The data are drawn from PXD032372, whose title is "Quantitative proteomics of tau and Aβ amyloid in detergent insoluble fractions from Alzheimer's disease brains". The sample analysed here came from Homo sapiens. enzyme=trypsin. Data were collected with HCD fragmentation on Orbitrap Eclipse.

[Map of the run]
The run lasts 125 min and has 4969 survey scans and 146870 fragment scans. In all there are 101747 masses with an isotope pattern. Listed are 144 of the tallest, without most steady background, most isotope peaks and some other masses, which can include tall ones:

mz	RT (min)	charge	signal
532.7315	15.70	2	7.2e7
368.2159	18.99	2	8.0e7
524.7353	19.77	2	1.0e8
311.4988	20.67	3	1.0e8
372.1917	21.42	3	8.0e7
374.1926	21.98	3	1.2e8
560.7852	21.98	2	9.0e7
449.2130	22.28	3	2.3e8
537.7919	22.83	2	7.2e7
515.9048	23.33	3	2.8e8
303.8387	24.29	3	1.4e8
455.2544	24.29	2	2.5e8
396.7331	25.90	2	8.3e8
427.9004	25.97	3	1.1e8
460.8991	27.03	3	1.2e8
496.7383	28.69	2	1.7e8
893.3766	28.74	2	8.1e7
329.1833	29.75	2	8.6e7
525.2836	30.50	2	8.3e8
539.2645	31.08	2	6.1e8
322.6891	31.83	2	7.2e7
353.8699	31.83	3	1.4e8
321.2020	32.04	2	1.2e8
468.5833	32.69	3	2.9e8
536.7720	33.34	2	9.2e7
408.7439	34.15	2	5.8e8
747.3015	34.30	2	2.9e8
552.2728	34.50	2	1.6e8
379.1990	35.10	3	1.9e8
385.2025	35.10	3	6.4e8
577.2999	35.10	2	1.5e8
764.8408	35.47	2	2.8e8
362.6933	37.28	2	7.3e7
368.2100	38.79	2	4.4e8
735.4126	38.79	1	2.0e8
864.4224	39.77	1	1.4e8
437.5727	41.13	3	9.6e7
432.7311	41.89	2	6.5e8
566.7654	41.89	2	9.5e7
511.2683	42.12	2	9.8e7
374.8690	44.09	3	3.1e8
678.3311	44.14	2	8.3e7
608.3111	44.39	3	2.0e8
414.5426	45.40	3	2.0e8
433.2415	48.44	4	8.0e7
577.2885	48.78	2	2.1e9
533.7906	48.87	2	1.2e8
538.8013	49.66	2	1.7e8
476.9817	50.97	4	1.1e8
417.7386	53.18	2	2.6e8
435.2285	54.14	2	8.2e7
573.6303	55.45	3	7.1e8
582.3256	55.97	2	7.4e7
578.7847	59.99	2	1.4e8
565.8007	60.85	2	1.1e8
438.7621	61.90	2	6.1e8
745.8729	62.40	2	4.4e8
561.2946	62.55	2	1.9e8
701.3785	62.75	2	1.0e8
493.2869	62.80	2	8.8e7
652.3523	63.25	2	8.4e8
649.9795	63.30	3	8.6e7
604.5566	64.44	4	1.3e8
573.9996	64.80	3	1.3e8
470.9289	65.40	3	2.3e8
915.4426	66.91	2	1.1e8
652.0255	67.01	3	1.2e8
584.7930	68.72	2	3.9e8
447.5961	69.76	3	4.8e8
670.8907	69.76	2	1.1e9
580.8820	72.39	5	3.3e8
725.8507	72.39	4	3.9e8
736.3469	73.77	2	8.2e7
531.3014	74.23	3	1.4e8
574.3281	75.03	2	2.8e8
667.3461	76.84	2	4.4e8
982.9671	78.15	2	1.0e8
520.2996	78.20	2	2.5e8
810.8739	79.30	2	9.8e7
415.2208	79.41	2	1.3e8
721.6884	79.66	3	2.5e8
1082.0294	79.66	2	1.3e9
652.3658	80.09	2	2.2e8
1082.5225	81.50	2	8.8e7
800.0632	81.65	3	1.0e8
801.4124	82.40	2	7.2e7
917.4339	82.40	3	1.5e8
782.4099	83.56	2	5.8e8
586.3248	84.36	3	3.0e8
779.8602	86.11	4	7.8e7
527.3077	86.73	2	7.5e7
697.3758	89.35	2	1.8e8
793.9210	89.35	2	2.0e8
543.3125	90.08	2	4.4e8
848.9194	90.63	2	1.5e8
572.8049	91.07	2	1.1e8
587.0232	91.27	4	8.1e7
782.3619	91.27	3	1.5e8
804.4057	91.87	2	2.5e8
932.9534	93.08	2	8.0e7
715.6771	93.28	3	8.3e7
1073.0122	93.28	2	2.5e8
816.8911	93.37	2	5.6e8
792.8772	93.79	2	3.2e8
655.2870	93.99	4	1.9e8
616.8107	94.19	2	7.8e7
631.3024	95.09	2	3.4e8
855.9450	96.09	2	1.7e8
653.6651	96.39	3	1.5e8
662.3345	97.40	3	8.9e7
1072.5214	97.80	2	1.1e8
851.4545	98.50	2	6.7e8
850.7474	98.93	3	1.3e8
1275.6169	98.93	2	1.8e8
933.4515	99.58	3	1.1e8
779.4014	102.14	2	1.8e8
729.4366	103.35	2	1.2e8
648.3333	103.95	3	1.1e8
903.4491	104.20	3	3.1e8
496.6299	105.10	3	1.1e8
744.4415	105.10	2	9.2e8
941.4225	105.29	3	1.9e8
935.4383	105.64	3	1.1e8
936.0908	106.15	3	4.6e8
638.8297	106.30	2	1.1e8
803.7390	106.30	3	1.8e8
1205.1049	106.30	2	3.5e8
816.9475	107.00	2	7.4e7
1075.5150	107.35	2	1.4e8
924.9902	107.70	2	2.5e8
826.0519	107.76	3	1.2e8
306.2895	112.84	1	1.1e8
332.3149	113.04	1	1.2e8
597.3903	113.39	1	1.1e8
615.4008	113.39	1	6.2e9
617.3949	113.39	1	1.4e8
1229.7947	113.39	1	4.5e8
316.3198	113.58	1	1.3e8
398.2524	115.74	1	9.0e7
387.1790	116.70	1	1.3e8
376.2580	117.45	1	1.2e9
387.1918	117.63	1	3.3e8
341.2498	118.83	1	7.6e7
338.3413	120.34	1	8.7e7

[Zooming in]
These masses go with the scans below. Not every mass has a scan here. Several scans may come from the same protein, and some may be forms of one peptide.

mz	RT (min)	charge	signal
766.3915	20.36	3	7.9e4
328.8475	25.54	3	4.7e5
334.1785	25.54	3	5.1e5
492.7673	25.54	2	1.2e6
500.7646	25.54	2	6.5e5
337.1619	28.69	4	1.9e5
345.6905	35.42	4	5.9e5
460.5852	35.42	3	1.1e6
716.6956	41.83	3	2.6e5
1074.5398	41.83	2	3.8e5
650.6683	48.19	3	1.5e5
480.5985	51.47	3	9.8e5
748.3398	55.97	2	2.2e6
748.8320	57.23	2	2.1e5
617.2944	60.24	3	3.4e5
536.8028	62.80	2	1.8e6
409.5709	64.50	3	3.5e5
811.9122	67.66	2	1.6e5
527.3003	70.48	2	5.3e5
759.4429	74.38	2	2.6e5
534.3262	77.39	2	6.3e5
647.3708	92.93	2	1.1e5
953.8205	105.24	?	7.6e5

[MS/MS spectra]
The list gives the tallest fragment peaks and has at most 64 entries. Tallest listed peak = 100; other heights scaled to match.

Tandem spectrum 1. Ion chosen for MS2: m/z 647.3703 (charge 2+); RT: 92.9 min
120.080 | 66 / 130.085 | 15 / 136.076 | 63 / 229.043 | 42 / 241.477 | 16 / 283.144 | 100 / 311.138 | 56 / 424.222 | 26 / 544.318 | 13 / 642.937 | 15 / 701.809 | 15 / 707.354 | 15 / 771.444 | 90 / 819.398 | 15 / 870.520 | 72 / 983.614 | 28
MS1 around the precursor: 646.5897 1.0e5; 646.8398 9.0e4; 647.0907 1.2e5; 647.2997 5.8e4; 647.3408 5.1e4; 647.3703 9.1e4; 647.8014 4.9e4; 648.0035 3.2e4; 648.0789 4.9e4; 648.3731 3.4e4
Top candidate: FYLVGGLLAGGAR (good)
Labelled peaks: {"544.318": "y6", "771.444": "y9", "870.520": "y10", "311.138": "b2", "424.222": "b3", "283.144": "a2", "120.080": "F immonium", "136.076": "Y immonium"}

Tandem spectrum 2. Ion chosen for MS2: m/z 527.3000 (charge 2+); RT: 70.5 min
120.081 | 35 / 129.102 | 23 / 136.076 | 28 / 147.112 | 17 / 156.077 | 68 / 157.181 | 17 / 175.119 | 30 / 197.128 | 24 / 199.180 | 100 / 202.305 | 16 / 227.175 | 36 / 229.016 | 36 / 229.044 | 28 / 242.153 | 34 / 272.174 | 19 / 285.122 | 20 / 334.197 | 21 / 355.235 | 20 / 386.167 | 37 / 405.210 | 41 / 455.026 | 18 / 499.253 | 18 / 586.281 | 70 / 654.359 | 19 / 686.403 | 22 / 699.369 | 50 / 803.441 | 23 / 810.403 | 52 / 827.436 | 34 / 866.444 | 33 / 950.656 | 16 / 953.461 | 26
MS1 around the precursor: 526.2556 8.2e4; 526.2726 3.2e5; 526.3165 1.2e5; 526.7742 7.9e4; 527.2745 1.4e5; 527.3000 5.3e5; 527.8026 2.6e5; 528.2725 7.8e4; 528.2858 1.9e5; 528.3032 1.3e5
Top candidate: ILQLSLTEH (firm)
Labelled peaks: {"156.077": "y1", "285.122": "y2", "386.167": "y3", "499.253": "y4", "586.281": "y5", "699.369": "y6", "827.436": "y7", "227.175": "b2", "355.235": "b3", "810.403": "y7-17", "405.210": "y7-18^2+", "199.180": "a2", "242.153": "internal-LQ"}

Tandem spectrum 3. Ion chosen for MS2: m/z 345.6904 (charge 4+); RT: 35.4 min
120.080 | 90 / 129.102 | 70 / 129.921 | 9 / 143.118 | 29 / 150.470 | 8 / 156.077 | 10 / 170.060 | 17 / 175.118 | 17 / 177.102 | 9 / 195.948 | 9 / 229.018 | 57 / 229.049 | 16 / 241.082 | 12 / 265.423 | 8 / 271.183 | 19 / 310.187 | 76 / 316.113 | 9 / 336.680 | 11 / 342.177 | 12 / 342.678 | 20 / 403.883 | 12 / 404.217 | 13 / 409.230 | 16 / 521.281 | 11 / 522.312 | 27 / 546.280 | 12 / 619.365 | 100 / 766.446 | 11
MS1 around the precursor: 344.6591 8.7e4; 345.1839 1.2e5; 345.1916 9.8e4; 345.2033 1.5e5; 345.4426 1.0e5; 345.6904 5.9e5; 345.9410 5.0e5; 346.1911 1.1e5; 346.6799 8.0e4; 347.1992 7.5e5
Top candidate: AVKEEGFPIRPH (firm)
Labelled peaks: {"156.077": "y1", "409.230": "y3", "522.312": "y4", "619.365": "y5", "310.187": "y5^2+", "403.883": "y10^3+", "143.118": "a2", "316.113": "internal-EEG", "120.080": "F immonium", "404.217": "y10^3+ isotope"}

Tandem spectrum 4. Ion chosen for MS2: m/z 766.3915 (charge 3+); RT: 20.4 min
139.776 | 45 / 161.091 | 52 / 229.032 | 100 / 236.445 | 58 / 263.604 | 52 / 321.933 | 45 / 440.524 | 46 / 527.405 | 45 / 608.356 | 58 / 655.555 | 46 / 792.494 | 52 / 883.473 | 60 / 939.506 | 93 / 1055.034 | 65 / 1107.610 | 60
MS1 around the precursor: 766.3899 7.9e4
Top candidate: STSQQGEESKKPAPPHPHLNK (good)
Labelled peaks: {"608.356": "y5", "939.506": "y8", "1107.610": "y10", "883.473": "y16^2+", "1055.034": "y19^2+", "161.091": "a2"}

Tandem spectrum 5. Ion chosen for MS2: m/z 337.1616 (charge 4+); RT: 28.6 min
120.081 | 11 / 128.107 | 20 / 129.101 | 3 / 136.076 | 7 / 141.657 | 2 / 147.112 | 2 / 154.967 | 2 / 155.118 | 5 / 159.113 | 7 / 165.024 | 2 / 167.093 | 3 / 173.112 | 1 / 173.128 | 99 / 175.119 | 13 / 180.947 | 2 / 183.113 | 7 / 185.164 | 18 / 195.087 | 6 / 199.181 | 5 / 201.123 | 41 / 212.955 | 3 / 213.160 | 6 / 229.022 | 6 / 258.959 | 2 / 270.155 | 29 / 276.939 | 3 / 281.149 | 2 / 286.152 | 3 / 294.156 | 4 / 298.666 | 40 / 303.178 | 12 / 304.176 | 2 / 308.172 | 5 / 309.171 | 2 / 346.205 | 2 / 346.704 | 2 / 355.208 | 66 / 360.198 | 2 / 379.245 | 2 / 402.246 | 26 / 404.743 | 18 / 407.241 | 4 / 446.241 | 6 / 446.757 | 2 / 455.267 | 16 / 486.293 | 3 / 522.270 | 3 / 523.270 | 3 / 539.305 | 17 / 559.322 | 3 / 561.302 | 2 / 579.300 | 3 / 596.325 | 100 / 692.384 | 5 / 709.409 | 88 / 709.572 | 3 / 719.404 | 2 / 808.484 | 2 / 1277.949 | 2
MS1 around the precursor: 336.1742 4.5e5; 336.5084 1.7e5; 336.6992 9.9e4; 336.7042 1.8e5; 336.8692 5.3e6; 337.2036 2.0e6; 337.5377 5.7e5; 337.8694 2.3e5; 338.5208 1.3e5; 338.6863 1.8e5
Top candidate: no reliable match
Part of the spectrum fits: VTVLGHVQR [z=3] - y1 175.119, b2 201.123, y2 303.178, y3 402.246, y4 539.305, y5 596.325, y6 709.409, y7 808.484

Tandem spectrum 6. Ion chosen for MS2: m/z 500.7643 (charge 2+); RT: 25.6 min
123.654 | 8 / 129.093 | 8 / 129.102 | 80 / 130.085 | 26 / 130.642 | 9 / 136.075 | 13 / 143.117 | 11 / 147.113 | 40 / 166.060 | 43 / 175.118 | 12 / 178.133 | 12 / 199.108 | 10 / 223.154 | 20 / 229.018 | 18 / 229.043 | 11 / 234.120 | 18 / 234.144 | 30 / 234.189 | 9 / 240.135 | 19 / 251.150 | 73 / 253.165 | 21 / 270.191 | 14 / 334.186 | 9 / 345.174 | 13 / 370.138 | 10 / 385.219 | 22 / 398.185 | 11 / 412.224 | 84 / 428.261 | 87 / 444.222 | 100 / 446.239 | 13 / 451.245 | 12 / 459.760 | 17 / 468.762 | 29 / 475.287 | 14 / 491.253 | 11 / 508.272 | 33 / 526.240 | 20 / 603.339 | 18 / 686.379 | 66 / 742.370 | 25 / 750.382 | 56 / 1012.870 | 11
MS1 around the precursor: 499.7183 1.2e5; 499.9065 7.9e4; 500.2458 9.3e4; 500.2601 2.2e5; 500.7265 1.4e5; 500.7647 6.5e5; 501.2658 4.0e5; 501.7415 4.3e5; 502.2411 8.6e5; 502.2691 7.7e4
Top candidate: LHM[+15.9949]QLQSK (firm)
Labelled peaks: {"147.113": "y1", "234.144": "y2", "475.287": "y4", "603.339": "y5", "750.382": "y6", "444.222": "y7^2+", "251.150": "b2", "398.185": "b3", "526.240": "b4", "129.102": "y1-18", "130.085": "y1-17", "345.174": "y3-17", "686.379": "y6-64", "412.224": "y7-64^2+", "334.186": "b3-64", "223.154": "a2", "468.762": "precursor-64^2+"}

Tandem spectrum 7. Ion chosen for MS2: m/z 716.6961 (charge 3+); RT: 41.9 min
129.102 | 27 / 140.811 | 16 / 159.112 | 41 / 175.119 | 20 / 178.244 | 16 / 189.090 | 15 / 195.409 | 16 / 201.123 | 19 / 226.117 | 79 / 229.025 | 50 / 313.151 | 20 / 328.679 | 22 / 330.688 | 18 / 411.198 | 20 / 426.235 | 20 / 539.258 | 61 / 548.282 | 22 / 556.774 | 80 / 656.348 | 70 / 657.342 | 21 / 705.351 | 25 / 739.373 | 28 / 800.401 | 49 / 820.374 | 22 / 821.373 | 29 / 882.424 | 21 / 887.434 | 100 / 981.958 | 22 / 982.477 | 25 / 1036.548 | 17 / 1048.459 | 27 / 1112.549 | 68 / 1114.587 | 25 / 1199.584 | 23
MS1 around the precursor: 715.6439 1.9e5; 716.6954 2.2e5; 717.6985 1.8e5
Top candidate: LSPQGQQPLSPQSGSPQQQR (good)
Labelled peaks: {"175.119": "y1", "656.348": "y5", "328.679": "y5^2+", "800.401": "y7", "887.434": "y8", "1112.549": "y10", "556.774": "y10^2+", "1199.584": "y11", "705.351": "y13^2+", "201.123": "b2", "426.235": "b4", "739.373": "b7", "1036.548": "b10", "226.117": "internal-PQ", "313.151": "internal-SPQ", "411.198": "internal-PQGQ", "539.258": "internal-PQGQQ"}

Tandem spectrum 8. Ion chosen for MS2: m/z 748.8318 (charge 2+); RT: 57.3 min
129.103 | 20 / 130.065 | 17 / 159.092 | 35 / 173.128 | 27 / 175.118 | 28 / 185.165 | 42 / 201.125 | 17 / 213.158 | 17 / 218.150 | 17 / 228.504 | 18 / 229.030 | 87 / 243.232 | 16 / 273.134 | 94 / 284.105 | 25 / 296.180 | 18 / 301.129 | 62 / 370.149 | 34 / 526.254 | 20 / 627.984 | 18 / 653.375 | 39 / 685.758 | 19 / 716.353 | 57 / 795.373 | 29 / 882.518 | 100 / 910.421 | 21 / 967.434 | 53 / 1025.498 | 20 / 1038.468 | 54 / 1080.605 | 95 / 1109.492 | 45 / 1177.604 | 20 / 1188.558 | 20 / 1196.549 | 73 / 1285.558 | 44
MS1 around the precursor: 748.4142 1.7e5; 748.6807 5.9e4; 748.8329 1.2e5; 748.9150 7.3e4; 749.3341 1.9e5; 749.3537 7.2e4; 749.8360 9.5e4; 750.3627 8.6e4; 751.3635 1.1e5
Top candidate: NWSAAGN[+0.9840]AFC[+57.0215]QAAK (good)
Labelled peaks: {"218.150": "y2", "795.373": "y7", "910.421": "y8", "967.434": "y9", "1038.468": "y10", "1109.492": "y11", "1196.549": "y12", "301.129": "b2", "129.103": "y1-18", "201.125": "y2-17", "284.105": "b2-17", "370.149": "b3-18", "273.134": "a2", "159.092": "W immonium"}

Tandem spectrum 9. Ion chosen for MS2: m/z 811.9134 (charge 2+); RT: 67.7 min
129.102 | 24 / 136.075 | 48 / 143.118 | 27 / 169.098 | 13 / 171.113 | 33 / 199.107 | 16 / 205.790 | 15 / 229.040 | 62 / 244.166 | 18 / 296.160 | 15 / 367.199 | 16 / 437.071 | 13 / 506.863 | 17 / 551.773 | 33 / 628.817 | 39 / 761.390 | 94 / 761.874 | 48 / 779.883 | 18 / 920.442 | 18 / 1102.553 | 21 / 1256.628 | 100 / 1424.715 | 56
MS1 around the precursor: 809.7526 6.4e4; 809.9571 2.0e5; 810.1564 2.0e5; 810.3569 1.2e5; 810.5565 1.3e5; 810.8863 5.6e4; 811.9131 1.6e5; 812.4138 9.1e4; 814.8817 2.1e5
Top candidate: TPPAPGPPSFEEQLR (good)
Labelled peaks: {"1102.553": "y9", "551.773": "y9^2+", "1256.628": "y11", "628.817": "y11^2+", "1424.715": "y13", "761.390": "y14^2+", "199.107": "b2", "296.160": "b3", "367.199": "b4", "171.113": "a2", "169.098": "internal-PA"}

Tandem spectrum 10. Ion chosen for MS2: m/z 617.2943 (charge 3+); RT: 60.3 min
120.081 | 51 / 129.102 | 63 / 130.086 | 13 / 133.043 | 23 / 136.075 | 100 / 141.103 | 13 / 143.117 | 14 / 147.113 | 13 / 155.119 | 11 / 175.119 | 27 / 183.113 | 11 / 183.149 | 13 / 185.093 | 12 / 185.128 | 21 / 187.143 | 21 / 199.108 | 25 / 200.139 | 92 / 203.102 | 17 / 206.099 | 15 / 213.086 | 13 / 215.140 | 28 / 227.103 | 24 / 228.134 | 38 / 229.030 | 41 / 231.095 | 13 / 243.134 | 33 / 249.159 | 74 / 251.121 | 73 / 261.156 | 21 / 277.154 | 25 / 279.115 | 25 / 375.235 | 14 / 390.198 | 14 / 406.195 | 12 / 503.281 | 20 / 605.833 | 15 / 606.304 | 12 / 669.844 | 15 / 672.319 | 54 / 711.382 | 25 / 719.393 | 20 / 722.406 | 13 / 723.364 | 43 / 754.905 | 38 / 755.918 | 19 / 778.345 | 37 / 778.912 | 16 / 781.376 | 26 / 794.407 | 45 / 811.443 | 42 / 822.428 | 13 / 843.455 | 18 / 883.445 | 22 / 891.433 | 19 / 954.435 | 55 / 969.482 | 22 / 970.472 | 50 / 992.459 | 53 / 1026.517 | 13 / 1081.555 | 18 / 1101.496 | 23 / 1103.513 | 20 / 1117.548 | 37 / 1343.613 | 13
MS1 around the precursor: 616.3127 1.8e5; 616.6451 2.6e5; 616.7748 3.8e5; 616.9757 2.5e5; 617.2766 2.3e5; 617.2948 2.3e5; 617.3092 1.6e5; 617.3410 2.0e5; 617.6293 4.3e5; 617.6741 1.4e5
Top candidate: YLETPEFSGDGAHALSR (firm)
Labelled peaks: {"175.119": "y1", "375.235": "y3", "711.382": "y7", "883.445": "y9", "970.472": "y10", "1117.548": "y11", "1343.613": "y13", "672.319": "y13^2+", "277.154": "b2", "406.195": "b3", "778.345": "y15-18^2+", "249.159": "a2", "120.081": "F immonium", "136.075": "Y immonium"}

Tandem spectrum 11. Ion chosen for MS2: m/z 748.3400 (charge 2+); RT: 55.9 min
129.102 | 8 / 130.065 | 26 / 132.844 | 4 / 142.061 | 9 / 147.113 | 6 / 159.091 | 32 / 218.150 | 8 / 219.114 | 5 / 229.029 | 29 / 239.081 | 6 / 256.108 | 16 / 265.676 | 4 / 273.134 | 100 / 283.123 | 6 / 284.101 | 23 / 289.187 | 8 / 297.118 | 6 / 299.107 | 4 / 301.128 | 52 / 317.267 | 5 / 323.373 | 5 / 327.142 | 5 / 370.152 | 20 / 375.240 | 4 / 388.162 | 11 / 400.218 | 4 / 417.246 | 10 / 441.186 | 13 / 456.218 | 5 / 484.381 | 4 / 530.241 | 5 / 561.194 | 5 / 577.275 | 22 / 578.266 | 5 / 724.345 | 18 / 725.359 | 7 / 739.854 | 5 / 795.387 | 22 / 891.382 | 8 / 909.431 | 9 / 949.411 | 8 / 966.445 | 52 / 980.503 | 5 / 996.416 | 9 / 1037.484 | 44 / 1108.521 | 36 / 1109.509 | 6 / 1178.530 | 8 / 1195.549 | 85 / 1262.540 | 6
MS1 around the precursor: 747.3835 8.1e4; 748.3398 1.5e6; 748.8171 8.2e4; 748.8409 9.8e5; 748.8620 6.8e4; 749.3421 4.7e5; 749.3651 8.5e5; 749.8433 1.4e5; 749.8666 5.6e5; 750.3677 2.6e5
Against scan 8, this peptide measures about 0.98 Da lighter. The peaks in common include that scan's b2, y2 and y7. Shifted by that mass: scan 8's y8 to 909.431, y9 to 966.445, y10 to 1037.484, y11 to 1108.521, y12 to 1195.549.
Top candidate: NWSAAGNAFC[+57.0215]QAAK (firm)
Labelled peaks: {"147.113": "y1", "218.150": "y2", "289.187": "y3", "417.246": "y4", "577.275": "y5", "724.345": "y6", "795.387": "y7", "909.431": "y8", "966.445": "y9", "1037.484": "y10", "1108.521": "y11", "1195.549": "y12", "301.128": "b2", "388.162": "b3", "530.241": "b5", "129.102": "y1-18", "400.218": "y4-17", "949.411": "y9-17", "1178.530": "y12-17", "283.123": "b2-18", "284.101": "b2-17", "370.152": "b3-18", "441.186": "b4-18", "273.134": "a2", "219.114": "internal-AF", "159.091": "W immonium"}

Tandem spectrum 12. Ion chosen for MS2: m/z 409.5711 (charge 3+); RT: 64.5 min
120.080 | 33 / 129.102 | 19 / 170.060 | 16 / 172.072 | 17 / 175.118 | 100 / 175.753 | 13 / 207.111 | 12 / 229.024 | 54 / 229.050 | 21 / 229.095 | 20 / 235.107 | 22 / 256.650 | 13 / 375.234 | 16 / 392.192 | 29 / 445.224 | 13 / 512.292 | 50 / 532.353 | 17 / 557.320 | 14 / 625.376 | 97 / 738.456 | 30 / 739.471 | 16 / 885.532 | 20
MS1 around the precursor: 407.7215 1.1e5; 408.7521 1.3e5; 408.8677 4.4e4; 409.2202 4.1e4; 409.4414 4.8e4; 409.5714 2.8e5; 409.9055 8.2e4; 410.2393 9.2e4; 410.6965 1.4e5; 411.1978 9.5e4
Top candidate: LGGNFIIHISR (firm)
Labelled peaks: {"175.118": "y1", "375.234": "y3", "512.292": "y4", "256.650": "y4^2+", "625.376": "y5", "738.456": "y6", "885.532": "y7", "172.072": "internal-GN", "229.095": "internal-GGN", "120.080": "F immonium"}

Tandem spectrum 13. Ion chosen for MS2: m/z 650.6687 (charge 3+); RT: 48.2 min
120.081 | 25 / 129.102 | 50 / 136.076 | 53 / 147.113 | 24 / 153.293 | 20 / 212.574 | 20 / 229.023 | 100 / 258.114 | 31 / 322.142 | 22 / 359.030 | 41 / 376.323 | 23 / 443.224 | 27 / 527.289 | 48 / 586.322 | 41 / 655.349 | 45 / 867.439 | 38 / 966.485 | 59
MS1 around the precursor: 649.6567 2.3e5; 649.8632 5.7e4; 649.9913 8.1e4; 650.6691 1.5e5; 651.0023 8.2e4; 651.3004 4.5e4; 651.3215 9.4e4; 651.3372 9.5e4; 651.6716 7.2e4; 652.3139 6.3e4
Top candidate: RVEAAQETVADYQQTIK (good)
Labelled peaks: {"147.113": "y1", "966.485": "y8", "527.289": "b5", "655.349": "b6", "443.224": "b8^2+", "129.102": "y1-18", "120.081": "b2-17^2+", "867.439": "b8-18", "136.076": "Y immonium"}

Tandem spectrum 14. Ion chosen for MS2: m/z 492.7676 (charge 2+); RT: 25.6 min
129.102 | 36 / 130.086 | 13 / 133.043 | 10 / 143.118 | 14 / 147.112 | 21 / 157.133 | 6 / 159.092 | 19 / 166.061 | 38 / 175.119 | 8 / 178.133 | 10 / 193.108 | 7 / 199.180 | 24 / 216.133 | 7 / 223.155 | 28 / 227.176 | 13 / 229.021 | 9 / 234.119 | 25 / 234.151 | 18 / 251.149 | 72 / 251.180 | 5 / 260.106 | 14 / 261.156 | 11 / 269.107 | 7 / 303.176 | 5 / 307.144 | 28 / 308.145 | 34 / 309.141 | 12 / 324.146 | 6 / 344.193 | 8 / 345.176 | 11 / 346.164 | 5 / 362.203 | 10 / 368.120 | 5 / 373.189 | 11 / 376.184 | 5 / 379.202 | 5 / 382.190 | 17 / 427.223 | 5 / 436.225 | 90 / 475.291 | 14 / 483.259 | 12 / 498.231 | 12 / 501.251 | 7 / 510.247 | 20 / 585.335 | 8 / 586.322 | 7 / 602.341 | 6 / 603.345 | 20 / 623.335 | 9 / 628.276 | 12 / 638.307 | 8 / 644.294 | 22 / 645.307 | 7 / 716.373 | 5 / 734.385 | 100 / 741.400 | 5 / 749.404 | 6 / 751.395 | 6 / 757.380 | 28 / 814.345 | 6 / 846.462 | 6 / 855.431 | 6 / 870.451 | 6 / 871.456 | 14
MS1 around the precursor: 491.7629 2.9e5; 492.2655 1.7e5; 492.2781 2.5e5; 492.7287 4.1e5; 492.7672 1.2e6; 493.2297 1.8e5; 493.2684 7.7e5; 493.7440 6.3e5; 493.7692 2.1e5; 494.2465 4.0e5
Against scan 6, the neutral mass is about 15.99 Da lighter. Recurring here: scan 6's b2, y1, y4 and y5. Moved by the same mass, divided by the ion's charge: that scan's b3 to 382.190, b4 to 510.247, y6 to 734.385, y7^2+ to 436.225.
Top candidate: LHMQLQSK (firm)
Labelled peaks: {"147.112": "y1", "362.203": "y3", "475.291": "y4", "603.345": "y5", "734.385": "y6", "436.225": "y7^2+", "251.149": "b2", "382.190": "b3", "510.247": "b4", "623.335": "b5", "751.395": "b6", "129.102": "y1-18", "130.086": "y1-17", "216.133": "y2-18", "344.193": "y3-18", "345.176": "y3-17", "585.335": "y5-18", "586.322": "y5-17", "716.373": "y6-18", "427.223": "y7-18^2+", "223.155": "a2", "260.106": "internal-MQ", "269.107": "internal-HM", "373.189": "internal-MQL", "501.251": "internal-MQLQ"}

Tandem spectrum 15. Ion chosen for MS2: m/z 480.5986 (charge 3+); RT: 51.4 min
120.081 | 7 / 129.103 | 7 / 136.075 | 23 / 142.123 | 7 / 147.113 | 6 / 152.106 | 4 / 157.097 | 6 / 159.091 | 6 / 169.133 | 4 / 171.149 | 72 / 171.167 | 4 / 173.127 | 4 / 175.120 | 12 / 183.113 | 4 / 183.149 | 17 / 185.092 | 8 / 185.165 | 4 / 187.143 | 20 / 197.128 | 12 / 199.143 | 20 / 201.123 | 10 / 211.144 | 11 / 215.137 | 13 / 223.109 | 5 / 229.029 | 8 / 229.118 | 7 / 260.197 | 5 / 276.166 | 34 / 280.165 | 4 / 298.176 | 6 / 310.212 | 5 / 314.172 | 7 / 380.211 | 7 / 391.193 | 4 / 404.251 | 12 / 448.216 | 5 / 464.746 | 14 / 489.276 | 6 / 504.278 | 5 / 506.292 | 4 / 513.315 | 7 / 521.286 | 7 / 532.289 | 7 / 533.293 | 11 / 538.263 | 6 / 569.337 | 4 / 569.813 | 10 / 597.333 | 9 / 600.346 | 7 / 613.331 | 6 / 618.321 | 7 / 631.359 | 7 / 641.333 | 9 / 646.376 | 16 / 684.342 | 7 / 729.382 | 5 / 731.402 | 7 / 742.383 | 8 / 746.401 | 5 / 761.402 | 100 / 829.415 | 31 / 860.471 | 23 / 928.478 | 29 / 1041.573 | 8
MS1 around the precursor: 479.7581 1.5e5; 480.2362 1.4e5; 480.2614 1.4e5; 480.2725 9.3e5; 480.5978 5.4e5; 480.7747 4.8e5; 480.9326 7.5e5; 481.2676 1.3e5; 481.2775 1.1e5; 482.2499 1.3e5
Top candidate: LTSPIVSTHLDTR (firm)
Labelled peaks: {"175.120": "y1", "276.166": "y2", "391.193": "y3", "504.278": "y4", "641.333": "y5", "742.383": "y6", "829.415": "y7", "928.478": "y8", "464.746": "y8^2+", "1041.573": "y9", "521.286": "y9^2+", "569.813": "y10^2+", "380.211": "y10^3+", "613.331": "y11^2+", "215.137": "b2", "197.128": "b2-18", "187.143": "a2", "280.165": "internal-SPI-18", "298.176": "internal-SPI", "310.212": "internal-PIV"}
Probable second peptide in the scan: VVDLEGSLK [z=2] - y1 147.113, b2 199.143, y2 260.197, b3 314.172, y4 404.251, y5 533.293, y6 646.376, y7 761.402, y8 860.471

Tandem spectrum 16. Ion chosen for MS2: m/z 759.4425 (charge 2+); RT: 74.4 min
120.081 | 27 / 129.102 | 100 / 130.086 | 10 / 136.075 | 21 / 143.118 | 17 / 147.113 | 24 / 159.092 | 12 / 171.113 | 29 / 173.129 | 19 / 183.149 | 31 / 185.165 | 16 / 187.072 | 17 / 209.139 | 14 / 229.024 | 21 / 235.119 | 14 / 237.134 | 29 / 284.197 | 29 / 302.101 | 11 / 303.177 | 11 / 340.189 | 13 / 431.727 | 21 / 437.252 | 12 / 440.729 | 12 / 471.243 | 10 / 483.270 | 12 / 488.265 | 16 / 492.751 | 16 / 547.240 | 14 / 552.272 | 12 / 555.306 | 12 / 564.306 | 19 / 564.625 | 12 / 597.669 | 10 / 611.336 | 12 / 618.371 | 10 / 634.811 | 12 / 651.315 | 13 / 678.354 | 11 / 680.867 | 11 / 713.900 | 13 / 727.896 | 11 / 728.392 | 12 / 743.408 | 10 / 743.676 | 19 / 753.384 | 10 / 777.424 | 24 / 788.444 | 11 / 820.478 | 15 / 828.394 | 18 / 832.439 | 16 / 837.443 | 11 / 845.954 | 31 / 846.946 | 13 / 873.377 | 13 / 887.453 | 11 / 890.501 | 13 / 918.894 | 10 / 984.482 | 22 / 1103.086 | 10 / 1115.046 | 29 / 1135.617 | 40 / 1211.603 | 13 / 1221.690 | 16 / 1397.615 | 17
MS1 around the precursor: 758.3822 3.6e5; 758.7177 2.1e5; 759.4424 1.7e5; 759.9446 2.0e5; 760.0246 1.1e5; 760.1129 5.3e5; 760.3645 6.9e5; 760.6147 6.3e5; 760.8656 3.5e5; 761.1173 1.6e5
Top candidate: AVLVSEVTTTSALVK (good)
Labelled peaks: {"147.113": "y1", "820.478": "y8", "1135.617": "y11", "171.113": "b2", "284.197": "b3", "129.102": "y1-18", "130.086": "y1-17", "143.118": "a2"}

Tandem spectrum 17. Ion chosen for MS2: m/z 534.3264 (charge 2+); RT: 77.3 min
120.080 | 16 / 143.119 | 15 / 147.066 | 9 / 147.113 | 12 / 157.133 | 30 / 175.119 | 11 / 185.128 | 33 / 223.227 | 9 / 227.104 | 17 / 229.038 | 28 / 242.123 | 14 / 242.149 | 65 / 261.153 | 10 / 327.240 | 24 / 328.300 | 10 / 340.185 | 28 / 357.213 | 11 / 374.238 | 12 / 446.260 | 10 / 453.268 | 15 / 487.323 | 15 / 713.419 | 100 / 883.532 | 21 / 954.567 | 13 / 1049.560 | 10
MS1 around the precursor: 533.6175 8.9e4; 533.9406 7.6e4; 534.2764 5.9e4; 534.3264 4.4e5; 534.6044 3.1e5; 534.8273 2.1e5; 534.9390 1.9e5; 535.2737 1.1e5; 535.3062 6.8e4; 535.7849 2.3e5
Top candidate: LAGIPELLNK (firm)
Labelled peaks: {"147.113": "y1", "261.153": "y2", "374.238": "y3", "487.323": "y4", "713.419": "y6", "357.213": "y6^2+", "883.532": "y8", "954.567": "y9", "185.128": "b2", "242.149": "b3", "157.133": "a2", "227.104": "internal-PE", "340.185": "internal-IPE", "453.268": "internal-IPEL"}

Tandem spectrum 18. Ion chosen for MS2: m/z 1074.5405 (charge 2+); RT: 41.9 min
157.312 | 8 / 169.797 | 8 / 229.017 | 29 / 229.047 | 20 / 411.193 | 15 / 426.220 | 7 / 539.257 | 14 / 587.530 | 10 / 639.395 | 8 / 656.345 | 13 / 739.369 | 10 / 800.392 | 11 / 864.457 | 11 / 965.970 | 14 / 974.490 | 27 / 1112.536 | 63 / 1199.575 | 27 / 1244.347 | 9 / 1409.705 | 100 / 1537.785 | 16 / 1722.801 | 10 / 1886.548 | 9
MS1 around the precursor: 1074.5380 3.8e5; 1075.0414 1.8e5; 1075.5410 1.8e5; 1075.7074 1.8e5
Same neutral mass as scan 7, at another charge and at about the same time. Recurring here: scan 7's b7, y5, y7, y10 and y11.
Top candidate: LSPQGQQPLSPQSGSPQQQR (good)
Labelled peaks: {"656.345": "y5", "800.392": "y7", "1112.536": "y10", "1199.575": "y11", "1409.705": "y13", "1537.785": "y14", "974.490": "y18^2+", "739.369": "b7", "965.970": "y18-17^2+", "411.193": "internal-PQGQ", "539.257": "internal-PQGQQ"}

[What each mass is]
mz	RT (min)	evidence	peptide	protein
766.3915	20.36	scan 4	STSQQGEESKKPAPPHPHLNK	SYN3
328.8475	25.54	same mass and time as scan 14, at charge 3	LHMQLQSK	NAPB
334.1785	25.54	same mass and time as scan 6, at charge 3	LHM[+15.9949]QLQSK	NAPB
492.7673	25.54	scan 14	LHMQLQSK	NAPB
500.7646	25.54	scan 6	LHM[+15.9949]QLQSK	NAPB
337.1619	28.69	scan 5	not assigned	-
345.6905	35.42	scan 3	AVKEEGFPIRPH	LRPPRC
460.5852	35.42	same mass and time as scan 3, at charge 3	AVKEEGFPIRPH	LRPPRC
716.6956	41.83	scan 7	LSPQGQQPLSPQSGSPQQQR	SYN3
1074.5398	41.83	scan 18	LSPQGQQPLSPQSGSPQQQR	SYN3
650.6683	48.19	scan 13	RVEAAQETVADYQQTIK	DCTN1
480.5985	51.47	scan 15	LTSPIVSTHLDTR	ANKRD13D
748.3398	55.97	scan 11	NWSAAGNAFC[+57.0215]QAAK	NAPB
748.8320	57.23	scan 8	NWSAAGN[+0.9840]AFC[+57.0215]QAAK	NAPB
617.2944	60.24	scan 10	YLETPEFSGDGAHALSR	VCPKMT
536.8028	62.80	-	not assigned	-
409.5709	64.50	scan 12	LGGNFIIHISR	LRFN2
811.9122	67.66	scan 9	TPPAPGPPSFEEQLR	ANKRD13D
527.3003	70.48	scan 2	ILQLSLTEH	ANKRD13D
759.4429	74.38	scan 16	AVLVSEVTTTSALVK	LRFN2
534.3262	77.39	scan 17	LAGIPELLNK	ANKRD13D
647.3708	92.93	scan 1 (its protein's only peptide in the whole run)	FYLVGGLLAGGAR	KLHDC9 (rests on one peptide)
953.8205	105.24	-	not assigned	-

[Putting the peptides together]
- Scans 2, 9, 15 and 17: 4 peptides of Ankyrin repeat domain-containing protein 13D (ANKRD13D, Q6ZTN6). These scans cover residues 105-114, 226-238, 556-570 and 597-605 of its 605 residues.
- Scans 4, 7 and 18: 2 peptides of Synapsin-3 (SYN3, O14994). These scans cover residues 461-480 and 518-538 of its 580 residues.
- Scans 6, 8, 11 and 14: 2 peptides of Beta-soluble NSF attachment protein (NAPB, Q9H115). These scans cover residues 57-78 of its 298 residues.
- Scans 12 and 16: 2 peptides of Leucine-rich repeat and fibronectin type-III domain-containing protein 2 (LRFN2, Q9ULH4). These scans cover residues 59-69 and 425-439 of its 789 residues.